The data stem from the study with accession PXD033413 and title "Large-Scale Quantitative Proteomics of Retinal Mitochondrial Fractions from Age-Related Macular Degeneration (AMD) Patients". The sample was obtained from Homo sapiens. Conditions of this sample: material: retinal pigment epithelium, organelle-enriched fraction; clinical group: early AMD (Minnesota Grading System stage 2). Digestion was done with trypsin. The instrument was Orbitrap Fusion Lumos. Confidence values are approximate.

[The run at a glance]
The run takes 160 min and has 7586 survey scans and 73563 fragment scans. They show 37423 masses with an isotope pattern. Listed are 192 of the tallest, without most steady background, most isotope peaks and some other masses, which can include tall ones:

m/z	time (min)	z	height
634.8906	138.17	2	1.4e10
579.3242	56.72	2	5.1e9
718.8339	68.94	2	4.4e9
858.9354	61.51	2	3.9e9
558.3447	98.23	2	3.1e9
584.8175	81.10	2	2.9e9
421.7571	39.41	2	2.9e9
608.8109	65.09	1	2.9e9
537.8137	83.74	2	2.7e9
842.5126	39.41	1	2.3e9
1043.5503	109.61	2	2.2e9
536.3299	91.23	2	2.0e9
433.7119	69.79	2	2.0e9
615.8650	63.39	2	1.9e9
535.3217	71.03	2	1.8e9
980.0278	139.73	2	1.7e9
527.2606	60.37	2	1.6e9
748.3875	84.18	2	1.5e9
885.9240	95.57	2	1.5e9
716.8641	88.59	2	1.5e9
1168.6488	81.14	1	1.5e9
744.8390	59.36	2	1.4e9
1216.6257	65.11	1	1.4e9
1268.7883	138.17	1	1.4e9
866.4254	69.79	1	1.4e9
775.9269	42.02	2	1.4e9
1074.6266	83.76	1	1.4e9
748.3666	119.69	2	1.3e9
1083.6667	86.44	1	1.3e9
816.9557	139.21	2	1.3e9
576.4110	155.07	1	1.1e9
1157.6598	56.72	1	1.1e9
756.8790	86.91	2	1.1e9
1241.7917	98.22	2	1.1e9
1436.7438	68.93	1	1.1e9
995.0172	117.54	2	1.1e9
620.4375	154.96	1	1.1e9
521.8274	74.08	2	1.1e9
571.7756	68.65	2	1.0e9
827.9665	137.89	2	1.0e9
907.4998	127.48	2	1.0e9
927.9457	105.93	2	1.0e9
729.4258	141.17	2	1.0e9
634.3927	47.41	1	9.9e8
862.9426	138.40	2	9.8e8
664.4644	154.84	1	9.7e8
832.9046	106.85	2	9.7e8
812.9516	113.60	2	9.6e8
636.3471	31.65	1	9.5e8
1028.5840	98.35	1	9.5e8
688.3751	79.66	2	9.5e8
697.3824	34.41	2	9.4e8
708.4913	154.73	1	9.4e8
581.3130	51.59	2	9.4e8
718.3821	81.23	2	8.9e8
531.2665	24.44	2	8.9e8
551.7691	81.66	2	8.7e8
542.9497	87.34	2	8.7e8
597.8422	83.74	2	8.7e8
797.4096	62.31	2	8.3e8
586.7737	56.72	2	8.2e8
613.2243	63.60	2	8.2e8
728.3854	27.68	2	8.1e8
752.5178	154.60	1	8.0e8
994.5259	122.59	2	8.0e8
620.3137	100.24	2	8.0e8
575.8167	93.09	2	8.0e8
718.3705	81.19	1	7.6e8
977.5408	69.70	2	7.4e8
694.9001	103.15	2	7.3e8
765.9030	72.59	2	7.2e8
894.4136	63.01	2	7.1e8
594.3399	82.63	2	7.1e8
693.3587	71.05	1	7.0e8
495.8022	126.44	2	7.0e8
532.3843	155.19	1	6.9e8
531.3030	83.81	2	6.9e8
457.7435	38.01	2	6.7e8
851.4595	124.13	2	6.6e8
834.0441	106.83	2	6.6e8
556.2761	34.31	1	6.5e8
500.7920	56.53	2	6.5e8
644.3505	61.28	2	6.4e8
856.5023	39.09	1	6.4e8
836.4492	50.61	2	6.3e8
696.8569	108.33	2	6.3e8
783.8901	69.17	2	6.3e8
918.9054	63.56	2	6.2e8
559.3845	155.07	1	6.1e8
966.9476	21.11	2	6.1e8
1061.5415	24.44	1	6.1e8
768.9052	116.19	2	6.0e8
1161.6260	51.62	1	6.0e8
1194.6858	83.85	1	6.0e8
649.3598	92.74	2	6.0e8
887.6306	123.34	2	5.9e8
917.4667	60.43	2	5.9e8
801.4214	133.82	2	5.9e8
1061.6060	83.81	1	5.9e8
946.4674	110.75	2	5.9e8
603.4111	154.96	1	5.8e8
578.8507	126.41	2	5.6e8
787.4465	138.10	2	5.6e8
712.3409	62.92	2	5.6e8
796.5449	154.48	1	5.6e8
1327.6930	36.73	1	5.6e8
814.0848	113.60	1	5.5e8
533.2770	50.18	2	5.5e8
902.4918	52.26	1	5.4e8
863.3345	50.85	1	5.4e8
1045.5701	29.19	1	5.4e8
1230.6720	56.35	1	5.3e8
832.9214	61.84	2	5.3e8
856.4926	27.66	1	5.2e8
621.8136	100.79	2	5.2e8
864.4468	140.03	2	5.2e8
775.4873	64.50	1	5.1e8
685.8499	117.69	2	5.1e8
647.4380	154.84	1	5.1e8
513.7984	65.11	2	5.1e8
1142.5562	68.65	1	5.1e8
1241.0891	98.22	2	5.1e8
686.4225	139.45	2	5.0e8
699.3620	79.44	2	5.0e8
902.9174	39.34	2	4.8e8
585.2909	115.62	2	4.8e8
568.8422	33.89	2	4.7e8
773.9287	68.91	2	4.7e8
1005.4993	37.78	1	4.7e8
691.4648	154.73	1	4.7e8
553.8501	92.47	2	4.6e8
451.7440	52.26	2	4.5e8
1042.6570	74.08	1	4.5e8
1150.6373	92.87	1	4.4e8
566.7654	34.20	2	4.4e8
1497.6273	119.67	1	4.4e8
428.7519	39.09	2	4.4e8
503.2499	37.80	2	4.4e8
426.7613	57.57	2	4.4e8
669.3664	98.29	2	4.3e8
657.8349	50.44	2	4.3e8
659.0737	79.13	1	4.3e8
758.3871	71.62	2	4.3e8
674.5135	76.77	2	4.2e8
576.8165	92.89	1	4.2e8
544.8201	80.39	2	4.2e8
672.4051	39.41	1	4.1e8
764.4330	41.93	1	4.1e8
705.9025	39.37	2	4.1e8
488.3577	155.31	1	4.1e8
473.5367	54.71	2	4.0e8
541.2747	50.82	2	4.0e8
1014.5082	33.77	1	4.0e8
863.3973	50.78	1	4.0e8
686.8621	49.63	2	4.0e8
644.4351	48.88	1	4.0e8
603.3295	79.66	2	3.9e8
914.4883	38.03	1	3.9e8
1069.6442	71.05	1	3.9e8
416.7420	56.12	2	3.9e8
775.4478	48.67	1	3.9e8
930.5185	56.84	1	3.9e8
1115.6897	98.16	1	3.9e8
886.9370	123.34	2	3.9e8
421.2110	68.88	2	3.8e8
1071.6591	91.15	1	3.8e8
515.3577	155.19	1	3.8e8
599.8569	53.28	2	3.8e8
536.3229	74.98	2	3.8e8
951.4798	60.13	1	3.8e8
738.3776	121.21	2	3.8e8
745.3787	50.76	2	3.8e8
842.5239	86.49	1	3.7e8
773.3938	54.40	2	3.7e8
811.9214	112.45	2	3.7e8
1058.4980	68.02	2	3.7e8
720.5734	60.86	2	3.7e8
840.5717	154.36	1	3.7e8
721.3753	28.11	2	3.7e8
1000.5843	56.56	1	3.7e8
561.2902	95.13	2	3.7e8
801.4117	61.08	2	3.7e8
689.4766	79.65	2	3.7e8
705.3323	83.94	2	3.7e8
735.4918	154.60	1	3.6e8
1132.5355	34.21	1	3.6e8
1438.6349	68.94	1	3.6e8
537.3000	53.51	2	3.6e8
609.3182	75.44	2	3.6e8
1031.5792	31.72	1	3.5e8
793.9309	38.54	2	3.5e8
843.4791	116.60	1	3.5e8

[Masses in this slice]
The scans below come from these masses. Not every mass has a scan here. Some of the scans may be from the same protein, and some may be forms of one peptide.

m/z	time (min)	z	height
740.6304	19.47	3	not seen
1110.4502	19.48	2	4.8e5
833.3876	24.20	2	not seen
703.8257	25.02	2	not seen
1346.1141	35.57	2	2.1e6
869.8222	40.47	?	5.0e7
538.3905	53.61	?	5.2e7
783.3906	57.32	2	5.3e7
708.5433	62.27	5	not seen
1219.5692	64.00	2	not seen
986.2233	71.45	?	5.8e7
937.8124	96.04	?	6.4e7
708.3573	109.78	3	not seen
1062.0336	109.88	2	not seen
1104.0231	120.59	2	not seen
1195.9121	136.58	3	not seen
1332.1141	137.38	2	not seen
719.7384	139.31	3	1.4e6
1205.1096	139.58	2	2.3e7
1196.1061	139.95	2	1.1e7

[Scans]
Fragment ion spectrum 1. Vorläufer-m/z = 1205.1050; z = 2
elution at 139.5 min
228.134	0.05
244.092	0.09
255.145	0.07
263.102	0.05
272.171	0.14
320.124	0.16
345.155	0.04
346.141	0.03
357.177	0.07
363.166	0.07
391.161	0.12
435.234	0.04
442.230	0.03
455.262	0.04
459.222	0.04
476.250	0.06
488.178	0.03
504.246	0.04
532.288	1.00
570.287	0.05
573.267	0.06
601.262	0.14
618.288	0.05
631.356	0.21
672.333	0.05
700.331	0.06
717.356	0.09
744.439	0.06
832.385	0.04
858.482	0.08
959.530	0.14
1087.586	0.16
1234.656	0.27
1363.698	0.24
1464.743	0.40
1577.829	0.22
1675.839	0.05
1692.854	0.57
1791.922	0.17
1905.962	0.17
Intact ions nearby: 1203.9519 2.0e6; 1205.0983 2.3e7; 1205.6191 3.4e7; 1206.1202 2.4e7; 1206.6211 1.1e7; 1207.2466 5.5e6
Hits:
- FDGALNVDLTEFQTNLVPYPR: very strong, 99%
From: Tubulin alpha-1A chain (TUBA1A, Q71U36) (or a close relative)
Matched peaks:
228.134  int. LN
244.092  int. DGA
255.145  y2-NH3
263.102  b2
272.171  y2
320.124  b3
357.177  int. DGAL
363.166  a4
391.161  b4
435.234  y3
442.230  int. LNVD
476.250  a5
504.246  b5
532.288  y4
601.262  b6-NH3
618.288  b6
631.356  y5
700.331  b7-NH3
717.356  b7
744.439  y6
832.385  b8
858.482  y7
959.530  y8
1087.586  y9
1234.656  y10
1363.698  y11
1464.743  y12
1577.829  y13
1675.839  y14-NH3
1692.854  y14
1791.922  y15
1905.962  y16

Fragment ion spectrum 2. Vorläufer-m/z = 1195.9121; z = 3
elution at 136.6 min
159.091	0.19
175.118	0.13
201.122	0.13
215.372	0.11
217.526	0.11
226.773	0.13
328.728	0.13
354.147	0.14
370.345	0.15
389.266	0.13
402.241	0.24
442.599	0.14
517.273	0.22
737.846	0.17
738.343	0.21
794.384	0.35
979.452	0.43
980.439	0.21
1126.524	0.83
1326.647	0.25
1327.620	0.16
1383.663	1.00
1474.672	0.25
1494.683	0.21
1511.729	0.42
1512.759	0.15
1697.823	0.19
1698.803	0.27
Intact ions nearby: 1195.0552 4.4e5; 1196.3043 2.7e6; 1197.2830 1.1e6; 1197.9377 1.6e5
Hits:
- VTVSGSPTEKETEEITSLWQGSLFNANYDVQR: strong, 90%
From: LRP chaperone MESD (MESD, Q14696)
Matched peaks:
159.091  imm W
175.118  y1
201.122  b2
402.241  y3
517.273  y4
737.846  b14++
738.343  b14++ 13C
794.384  y6
979.452  y8
1126.524  y9
1326.647  y11
1327.620  b13-H2O
1383.663  y12
1474.672  b14
1494.683  y13-NH3
1511.729  y13
1697.823  y14

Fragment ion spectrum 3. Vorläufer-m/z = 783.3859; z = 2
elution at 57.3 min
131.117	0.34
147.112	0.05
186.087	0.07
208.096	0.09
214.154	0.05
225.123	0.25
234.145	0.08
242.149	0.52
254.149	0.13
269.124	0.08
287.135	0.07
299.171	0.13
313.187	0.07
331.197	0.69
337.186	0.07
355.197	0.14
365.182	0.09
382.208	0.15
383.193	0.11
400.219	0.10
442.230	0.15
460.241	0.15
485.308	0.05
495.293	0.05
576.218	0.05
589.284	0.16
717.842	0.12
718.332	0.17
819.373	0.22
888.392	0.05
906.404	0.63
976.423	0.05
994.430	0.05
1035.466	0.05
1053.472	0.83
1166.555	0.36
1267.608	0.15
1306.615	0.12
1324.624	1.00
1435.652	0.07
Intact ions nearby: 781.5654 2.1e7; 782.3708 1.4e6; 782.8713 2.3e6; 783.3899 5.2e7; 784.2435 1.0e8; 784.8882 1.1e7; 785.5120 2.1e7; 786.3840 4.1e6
Hits:
- LQGTLFSTEEEPSK: very strong, 99%
From: Carbonic anhydrase 14 (CA14, Q9ULX7)
Matched peaks:
147.112  y1
186.087  int. QG
214.154  a2
225.123  b2-NH3
234.145  y2
242.149  b2
269.124  int. QGT-H2O
287.135  int. QGT
299.171  b3
313.187  y3-H2O
331.197  y3
382.208  b4-H2O
383.193  b4-NH3
400.219  b4
442.230  y4-H2O
460.241  y4
495.293  b5-H2O
589.284  y5
717.842  y13-H2O++
819.373  y7
888.392  y8-H2O
906.404  y8
1035.466  y9-H2O
1053.472  y9
1166.555  y10
1267.608  y11
1306.615  y12-H2O
1324.624  y12
1435.652  y13-NH3

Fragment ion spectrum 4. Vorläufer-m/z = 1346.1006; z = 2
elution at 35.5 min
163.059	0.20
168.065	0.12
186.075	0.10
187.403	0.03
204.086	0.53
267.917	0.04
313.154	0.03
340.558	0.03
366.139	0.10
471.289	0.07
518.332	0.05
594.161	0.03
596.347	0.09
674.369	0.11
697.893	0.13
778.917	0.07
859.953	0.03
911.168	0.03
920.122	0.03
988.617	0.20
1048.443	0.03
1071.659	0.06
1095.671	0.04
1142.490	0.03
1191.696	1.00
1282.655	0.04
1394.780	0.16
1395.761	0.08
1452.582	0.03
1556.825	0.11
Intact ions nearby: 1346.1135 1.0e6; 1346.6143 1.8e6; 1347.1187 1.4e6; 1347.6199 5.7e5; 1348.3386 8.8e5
Hits: unassigned

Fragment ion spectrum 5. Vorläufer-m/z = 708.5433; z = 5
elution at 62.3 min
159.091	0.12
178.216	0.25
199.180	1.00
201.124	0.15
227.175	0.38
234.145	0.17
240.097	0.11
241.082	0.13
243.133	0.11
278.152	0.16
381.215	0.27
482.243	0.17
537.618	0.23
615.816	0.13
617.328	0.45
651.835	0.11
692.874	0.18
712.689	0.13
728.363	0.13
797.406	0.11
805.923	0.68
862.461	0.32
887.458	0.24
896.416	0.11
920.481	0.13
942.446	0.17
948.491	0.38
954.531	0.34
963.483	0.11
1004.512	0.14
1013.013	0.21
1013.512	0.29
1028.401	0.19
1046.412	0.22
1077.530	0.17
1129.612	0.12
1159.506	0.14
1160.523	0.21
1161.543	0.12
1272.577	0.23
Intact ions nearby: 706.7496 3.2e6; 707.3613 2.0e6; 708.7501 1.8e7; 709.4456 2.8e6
Hits:
- LLEQWEKDDDIEEGDLPEHKRP[Oxidation]SAPVDFSK: very weak, 20%
- LLEQWEKDDDIEEGDLPEHKRPSAP[Oxidation]VDFSK: very weak, 20%
The peaks do not settle the modification site.
From: LRP chaperone MESD (MESD, Q14696), if the peptide is right
Matched peaks for the leading candidate:
159.091  imm W
199.180  a2
227.175  b2
234.145  y2
243.133  int. LE
381.215  y3
482.243  y9++
537.618  y14+++
692.874  y12++
797.406  y14-NH3++
805.923  y14++
862.461  y15++
948.491  y17++
963.483  y9
1004.512  y18-NH3++
1013.013  y18++
1013.512  y18++ 13C
1077.530  y19++
1272.577  b10

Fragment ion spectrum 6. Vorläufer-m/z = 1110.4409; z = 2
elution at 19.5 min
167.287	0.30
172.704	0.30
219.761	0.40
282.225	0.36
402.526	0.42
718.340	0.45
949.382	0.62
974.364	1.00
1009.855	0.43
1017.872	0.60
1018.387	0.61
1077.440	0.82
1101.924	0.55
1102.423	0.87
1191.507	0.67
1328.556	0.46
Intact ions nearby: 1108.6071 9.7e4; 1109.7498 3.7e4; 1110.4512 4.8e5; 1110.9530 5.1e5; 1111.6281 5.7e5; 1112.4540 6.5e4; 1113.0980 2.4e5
Hits:
- GKSPSDC[Carbamidomethyl]C[Carbamidomethyl]HNQC[Carbamidomethyl]AAGC[Carbamidomethyl]TGPR: strong, 90%
From: Epidermal growth factor receptor (EGFR, P00533)
Matched peaks:
718.340  y7
949.382  y9
974.364  y17++
1017.872  y18++
1077.440  y10
1101.924  parent-NH3++
1102.423  parent-NH3++ 13C
1191.507  y11
1328.556  y12

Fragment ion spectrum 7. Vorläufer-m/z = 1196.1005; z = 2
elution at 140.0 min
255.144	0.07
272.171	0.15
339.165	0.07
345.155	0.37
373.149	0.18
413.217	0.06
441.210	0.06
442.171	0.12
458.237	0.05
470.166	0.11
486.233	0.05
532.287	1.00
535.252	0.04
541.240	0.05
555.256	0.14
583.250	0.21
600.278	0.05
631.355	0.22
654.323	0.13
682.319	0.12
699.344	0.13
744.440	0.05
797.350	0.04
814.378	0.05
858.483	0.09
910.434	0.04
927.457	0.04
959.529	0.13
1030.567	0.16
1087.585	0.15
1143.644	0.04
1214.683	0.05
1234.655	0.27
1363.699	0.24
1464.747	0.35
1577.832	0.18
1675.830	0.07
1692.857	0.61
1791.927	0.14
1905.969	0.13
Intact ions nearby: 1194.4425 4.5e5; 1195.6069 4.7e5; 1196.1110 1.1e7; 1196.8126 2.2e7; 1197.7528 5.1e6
Compared with scan 1, the neutral mass is about 18.01 Da lighter. Shared peaks include that scan's y9, y10, y11, y12, y13, y14, y15 and y16. Moved by the same mass: scan 1's b4 to 373.149, b5 to 486.233, b6 to 600.278, b7 to 699.344, b8 to 814.378.
Hits:
- FD[Dehydrated]GALNVDLTEFQTNLVPYPR: strong, 85%
From: Tubulin alpha-1A chain (TUBA1A, Q71U36) (or a close relative)
Matched peaks:
255.144  y2-NH3
272.171  y2
339.165  int. D[Dehydrated]GAL
345.155  a4
373.149  b4
458.237  a5
486.233  b5
532.287  y4
583.250  b6-NH3
600.278  b6
631.355  y5
682.319  b7-NH3
699.344  b7
744.440  y6
797.350  b8-NH3
814.378  b8
858.483  y7
910.434  b9-NH3
927.457  b9
959.529  y8
1087.585  y9
1234.655  y10
1363.699  y11
1464.747  y12
1577.832  y13
1675.830  y14-NH3
1692.857  y14
1791.927  y15
1905.969  y16

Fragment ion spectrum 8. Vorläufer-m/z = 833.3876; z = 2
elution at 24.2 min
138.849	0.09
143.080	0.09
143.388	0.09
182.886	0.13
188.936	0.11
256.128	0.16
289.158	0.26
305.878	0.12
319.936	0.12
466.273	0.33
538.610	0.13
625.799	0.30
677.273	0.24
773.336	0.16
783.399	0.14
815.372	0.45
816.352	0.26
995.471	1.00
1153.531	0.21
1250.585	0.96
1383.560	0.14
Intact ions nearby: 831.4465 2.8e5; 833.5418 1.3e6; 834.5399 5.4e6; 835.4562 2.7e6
Hits:
- AAEGSPGTPDESTPPPR: strong, 90%
From: LRP chaperone MESD (MESD, Q14696)
Matched peaks:
143.080  b2
256.128  int. PGT
466.273  y4
625.799  y12++
783.399  y7
995.471  y9
1153.531  y11
1250.585  y12

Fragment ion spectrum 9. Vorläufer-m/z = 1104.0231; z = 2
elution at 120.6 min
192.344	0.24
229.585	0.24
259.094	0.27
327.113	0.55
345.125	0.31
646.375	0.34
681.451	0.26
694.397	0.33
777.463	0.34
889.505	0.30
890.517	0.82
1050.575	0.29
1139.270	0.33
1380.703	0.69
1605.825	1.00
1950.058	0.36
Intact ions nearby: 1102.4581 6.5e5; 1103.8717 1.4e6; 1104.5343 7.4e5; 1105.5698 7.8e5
Hits:
- GAEPSC[Carbamidomethyl]PQGSWAFSVSLGELK: weak, 60%
From: TBC1 domain family member 17 (TBC1D17, Q9HA65), if the peptide is right
Matched peaks:
327.113  int. PSC[Carbamidomethyl]-H2O
345.125  int. PSC[Carbamidomethyl]
646.375  y6
1050.575  y10
1380.703  y13
1605.825  y15

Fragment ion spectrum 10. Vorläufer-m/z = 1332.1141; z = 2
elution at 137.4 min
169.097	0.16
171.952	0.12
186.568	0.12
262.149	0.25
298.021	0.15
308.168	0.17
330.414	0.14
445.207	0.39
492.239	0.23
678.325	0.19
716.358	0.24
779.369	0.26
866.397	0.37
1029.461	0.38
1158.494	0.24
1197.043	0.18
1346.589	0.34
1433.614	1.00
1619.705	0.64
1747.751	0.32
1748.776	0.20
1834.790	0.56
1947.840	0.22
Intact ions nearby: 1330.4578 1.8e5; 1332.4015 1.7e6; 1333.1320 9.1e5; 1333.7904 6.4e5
Hits:
- ALSPAFELSQWSSTEYSTWTESR: very strong, 99%
From: Nicastrin (NCSTN, Q92542)
Matched peaks:
169.097  int. PA
262.149  y2
445.207  int. PAFE
492.239  y4
678.325  y5
716.358  b7
779.369  y6
866.397  y7
1029.461  y8
1158.494  y9
1346.589  y11
1433.614  y12
1619.705  y13
1747.751  y14
1834.790  y15
1947.840  y16

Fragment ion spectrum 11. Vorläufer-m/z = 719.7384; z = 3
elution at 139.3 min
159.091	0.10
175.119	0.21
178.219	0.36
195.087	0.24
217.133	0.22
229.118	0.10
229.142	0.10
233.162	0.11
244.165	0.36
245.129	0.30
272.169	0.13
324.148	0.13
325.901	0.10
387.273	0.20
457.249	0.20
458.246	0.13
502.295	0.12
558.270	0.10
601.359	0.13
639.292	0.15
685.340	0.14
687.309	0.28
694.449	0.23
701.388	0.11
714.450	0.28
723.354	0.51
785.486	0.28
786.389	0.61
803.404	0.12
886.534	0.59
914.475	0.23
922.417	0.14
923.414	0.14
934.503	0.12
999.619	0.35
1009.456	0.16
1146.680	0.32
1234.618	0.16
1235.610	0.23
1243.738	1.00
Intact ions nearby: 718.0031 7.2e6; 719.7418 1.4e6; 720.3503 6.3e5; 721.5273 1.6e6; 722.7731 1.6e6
Hits:
- HGLSYEVKPFLTALVDIVR: very strong, 99%
From: Fatty acid desaturase 3 (FADS3, Q9Y5Q0)
Matched peaks:
175.119  y1
195.087  b2
217.133  int. PF-CO
229.118  int. EV
245.129  int. PF
387.273  y3
502.295  y4
558.270  b5
601.359  y5
687.309  b6
714.450  y6
785.486  y7
786.389  b7
886.534  y8
914.475  b8
999.619  y9
1146.680  y10
1243.738  y11

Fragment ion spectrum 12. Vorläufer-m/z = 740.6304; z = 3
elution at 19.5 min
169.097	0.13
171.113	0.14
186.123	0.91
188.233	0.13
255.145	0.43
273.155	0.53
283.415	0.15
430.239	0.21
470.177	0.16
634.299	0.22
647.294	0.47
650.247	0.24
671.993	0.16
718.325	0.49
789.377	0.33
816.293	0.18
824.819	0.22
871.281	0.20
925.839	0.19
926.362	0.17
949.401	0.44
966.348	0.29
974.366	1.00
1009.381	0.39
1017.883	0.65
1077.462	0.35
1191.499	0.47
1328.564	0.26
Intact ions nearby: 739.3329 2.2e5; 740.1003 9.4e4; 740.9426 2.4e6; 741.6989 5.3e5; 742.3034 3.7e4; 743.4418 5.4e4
The same neutral mass as scan 6, at another charge and at about the same time. The peaks in common include that scan's y7, y9, y10, y11, y12, y17++ and y18++.
Hits:
- GKSPSDC[Carbamidomethyl]C[Carbamidomethyl]HNQC[Carbamidomethyl]AAGC[Carbamidomethyl]TGPR: very strong, 99%
From: Epidermal growth factor receptor (EGFR, P00533)
Matched peaks:
169.097  b2-NH3
186.123  b2
255.145  b3-H2O
273.155  b3
430.239  y4
647.294  y6
718.325  y7
789.377  y8
816.293  y14-NH3++
824.819  y14++
925.839  y16++
949.401  y9
966.348  b18-NH3++
974.366  y17++
1009.381  y18-NH3++
1017.883  y18++
1077.462  y10
1191.499  y11
1328.564  y12

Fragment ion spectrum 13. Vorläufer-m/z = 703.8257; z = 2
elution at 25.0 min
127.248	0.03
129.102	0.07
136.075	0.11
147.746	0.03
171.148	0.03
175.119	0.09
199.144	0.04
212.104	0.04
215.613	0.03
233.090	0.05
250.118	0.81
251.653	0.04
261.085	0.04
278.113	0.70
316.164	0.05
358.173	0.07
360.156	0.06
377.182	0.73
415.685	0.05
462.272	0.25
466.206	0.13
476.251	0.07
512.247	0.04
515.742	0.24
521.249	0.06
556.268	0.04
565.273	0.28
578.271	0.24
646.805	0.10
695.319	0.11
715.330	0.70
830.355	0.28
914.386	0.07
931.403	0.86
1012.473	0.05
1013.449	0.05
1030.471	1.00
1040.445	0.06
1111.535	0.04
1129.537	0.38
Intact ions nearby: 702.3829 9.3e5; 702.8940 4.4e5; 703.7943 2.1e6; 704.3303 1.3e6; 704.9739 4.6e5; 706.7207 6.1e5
Hits:
- NYVVTDHGSC[Carbamidomethyl]VR: very strong, 99%
From: Epidermal growth factor receptor (EGFR, P00533)
Matched peaks:
136.075  imm Y
171.148  int. VV-CO
175.119  y1
199.144  int. VV
250.118  a2
261.085  b2-NH3
278.113  b2
360.156  b3-NH3
377.182  b3
415.685  y7++
466.206  y8++
476.251  b4
515.742  y9++
521.249  y4
556.268  y10-H2O++
565.273  y10++
578.271  y5
646.805  y11++
695.319  parent-NH3++
715.330  y6
830.355  y7
914.386  y8-NH3
931.403  y8
1013.449  y9-NH3
1030.471  y9
1111.535  y10-H2O
1129.537  y10

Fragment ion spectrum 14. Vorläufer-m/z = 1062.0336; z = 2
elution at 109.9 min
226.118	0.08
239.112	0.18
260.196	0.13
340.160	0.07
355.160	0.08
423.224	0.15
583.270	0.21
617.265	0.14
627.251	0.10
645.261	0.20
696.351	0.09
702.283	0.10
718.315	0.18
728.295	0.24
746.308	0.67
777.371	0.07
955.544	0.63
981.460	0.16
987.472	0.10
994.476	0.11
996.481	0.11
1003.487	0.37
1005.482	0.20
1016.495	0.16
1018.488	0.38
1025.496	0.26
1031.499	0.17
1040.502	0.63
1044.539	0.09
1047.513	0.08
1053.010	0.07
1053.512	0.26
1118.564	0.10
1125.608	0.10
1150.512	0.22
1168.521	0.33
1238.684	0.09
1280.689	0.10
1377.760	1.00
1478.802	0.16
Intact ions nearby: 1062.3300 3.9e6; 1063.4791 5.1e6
Hits:
- GDSFTHTPPLDPQELDILK: strong, 90%
From: Epidermal growth factor receptor (EGFR, P00533)
Matched peaks:
226.118  int. PQ
239.112  int. TH
260.196  y2
340.160  int. THT
355.160  int. PQE
423.224  int. PPLD
583.270  int. PQELD
617.265  a6
627.251  b6-H2O
645.261  b6
696.351  int. PQELDI
718.315  a7
728.295  b7-H2O
746.308  b7
955.544  y8
1150.512  b11-H2O
1168.521  b11
1377.760  y12
1478.802  y13

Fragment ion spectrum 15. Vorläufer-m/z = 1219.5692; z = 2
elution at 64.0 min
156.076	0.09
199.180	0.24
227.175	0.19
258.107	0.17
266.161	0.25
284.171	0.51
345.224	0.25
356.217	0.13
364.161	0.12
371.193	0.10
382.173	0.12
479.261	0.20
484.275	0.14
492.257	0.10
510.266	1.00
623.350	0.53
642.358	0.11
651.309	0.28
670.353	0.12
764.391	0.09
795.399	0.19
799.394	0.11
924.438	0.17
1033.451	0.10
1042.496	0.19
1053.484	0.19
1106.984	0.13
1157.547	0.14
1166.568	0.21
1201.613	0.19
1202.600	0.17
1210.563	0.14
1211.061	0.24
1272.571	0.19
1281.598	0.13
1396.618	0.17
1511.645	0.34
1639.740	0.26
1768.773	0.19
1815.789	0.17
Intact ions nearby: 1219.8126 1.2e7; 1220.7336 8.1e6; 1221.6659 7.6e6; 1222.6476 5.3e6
Hits:
- LLEQWEKDDDIEEGDLPEHK: very strong, 99%
From: LRP chaperone MESD (MESD, Q14696)
Matched peaks:
199.180  a2
227.175  b2
258.107  int. EQ
266.161  y2-H2O
284.171  y2
356.217  b3
364.161  int. PEH
371.193  int. LEQ
484.275  b4
492.257  y4-H2O
510.266  y4
623.350  y5
642.358  a5
670.353  b5
795.399  y7
799.394  b6
924.438  y8
1033.451  y17-NH3++
1053.484  y9
1157.547  b9
1166.568  y10
1210.563  parent-H2O++
1211.061  parent-NH3++
1272.571  b10
1281.598  y11
1396.618  y12
1511.645  y13
1639.740  y14
1768.773  y15
1815.789  b15

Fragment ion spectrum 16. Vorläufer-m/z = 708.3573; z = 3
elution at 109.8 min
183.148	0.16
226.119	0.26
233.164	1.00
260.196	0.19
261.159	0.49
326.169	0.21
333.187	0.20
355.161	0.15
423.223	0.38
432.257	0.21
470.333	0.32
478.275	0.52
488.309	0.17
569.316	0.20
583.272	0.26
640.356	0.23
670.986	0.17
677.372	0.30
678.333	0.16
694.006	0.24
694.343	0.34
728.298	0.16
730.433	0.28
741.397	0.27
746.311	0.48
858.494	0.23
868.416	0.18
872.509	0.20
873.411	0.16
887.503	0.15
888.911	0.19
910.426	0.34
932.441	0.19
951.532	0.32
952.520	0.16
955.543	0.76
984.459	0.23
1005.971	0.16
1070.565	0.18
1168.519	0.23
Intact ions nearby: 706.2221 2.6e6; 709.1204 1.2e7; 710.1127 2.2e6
Same neutral mass as scan 14, in a different charge state and at about the same time. Shared peaks include that scan's b7, b11, y2 and y8.
Hits:
- GDSFTHTPPLDPQELDILK: strong, 90%
From: Epidermal growth factor receptor (EGFR, P00533)
Matched peaks:
260.196  y2
326.169  int. PLD
355.161  int. PQE
423.223  int. PPLD
478.275  y8++
488.309  y4
583.272  int. PQELD
728.298  b7-H2O
730.433  y6
746.311  b7
858.494  y7
932.441  b17++
955.543  y8
1070.565  y9
1168.519  b11

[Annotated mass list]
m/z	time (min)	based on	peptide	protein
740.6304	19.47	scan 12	GKSPSDC[Carbamidomethyl]C[Carbamidomethyl]HNQC[Carbamidomethyl]AAGC[Carbamidomethyl]TGPR	EGFR
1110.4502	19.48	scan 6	GKSPSDC[Carbamidomethyl]C[Carbamidomethyl]HNQC[Carbamidomethyl]AAGC[Carbamidomethyl]TGPR	EGFR
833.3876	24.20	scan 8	AAEGSPGTPDESTPPPR	MESD
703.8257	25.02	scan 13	NYVVTDHGSC[Carbamidomethyl]VR	EGFR
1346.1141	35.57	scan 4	unlabelled	-
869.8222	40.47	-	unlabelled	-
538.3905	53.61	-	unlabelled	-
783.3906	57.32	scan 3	LQGTLFSTEEEPSK	CA14
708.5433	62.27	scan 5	LLEQWEKDDDIEEGDLPEHKRP[Oxidation]SAPVDFSK (only a guess)	MESD, if the peptide is right
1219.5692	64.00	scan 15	LLEQWEKDDDIEEGDLPEHK	MESD
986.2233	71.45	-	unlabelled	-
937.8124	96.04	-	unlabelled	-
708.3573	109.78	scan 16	GDSFTHTPPLDPQELDILK	EGFR
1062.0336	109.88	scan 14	GDSFTHTPPLDPQELDILK	EGFR
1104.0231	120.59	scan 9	GAEPSC[Carbamidomethyl]PQGSWAFSVSLGELK (uncertain)	TBC1D17, if the peptide is right
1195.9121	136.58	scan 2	VTVSGSPTEKETEEITSLWQGSLFNANYDVQR	MESD
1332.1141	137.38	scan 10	ALSPAFELSQWSSTEYSTWTESR	NCSTN
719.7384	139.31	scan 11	HGLSYEVKPFLTALVDIVR	FADS3
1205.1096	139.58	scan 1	FDGALNVDLTEFQTNLVPYPR	TUBA1A (or a close relative)
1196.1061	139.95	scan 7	FD[Dehydrated]GALNVDLTEFQTNLVPYPR	TUBA1A (or a close relative)

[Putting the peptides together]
- Scans 2, 8 and 15: 3 peptides of LRP chaperone MESD (MESD, Q14696). These scans cover residues 33-49, 66-85 and 118-149 of its 234 residues. Scan 5 may belong here too.
- Scans 6, 12, 13, 14 and 16: 3 peptides of Epidermal growth factor receptor (EGFR, P00533). These scans cover residues 225-244, 298-309 and 378-396 of its 1210 residues.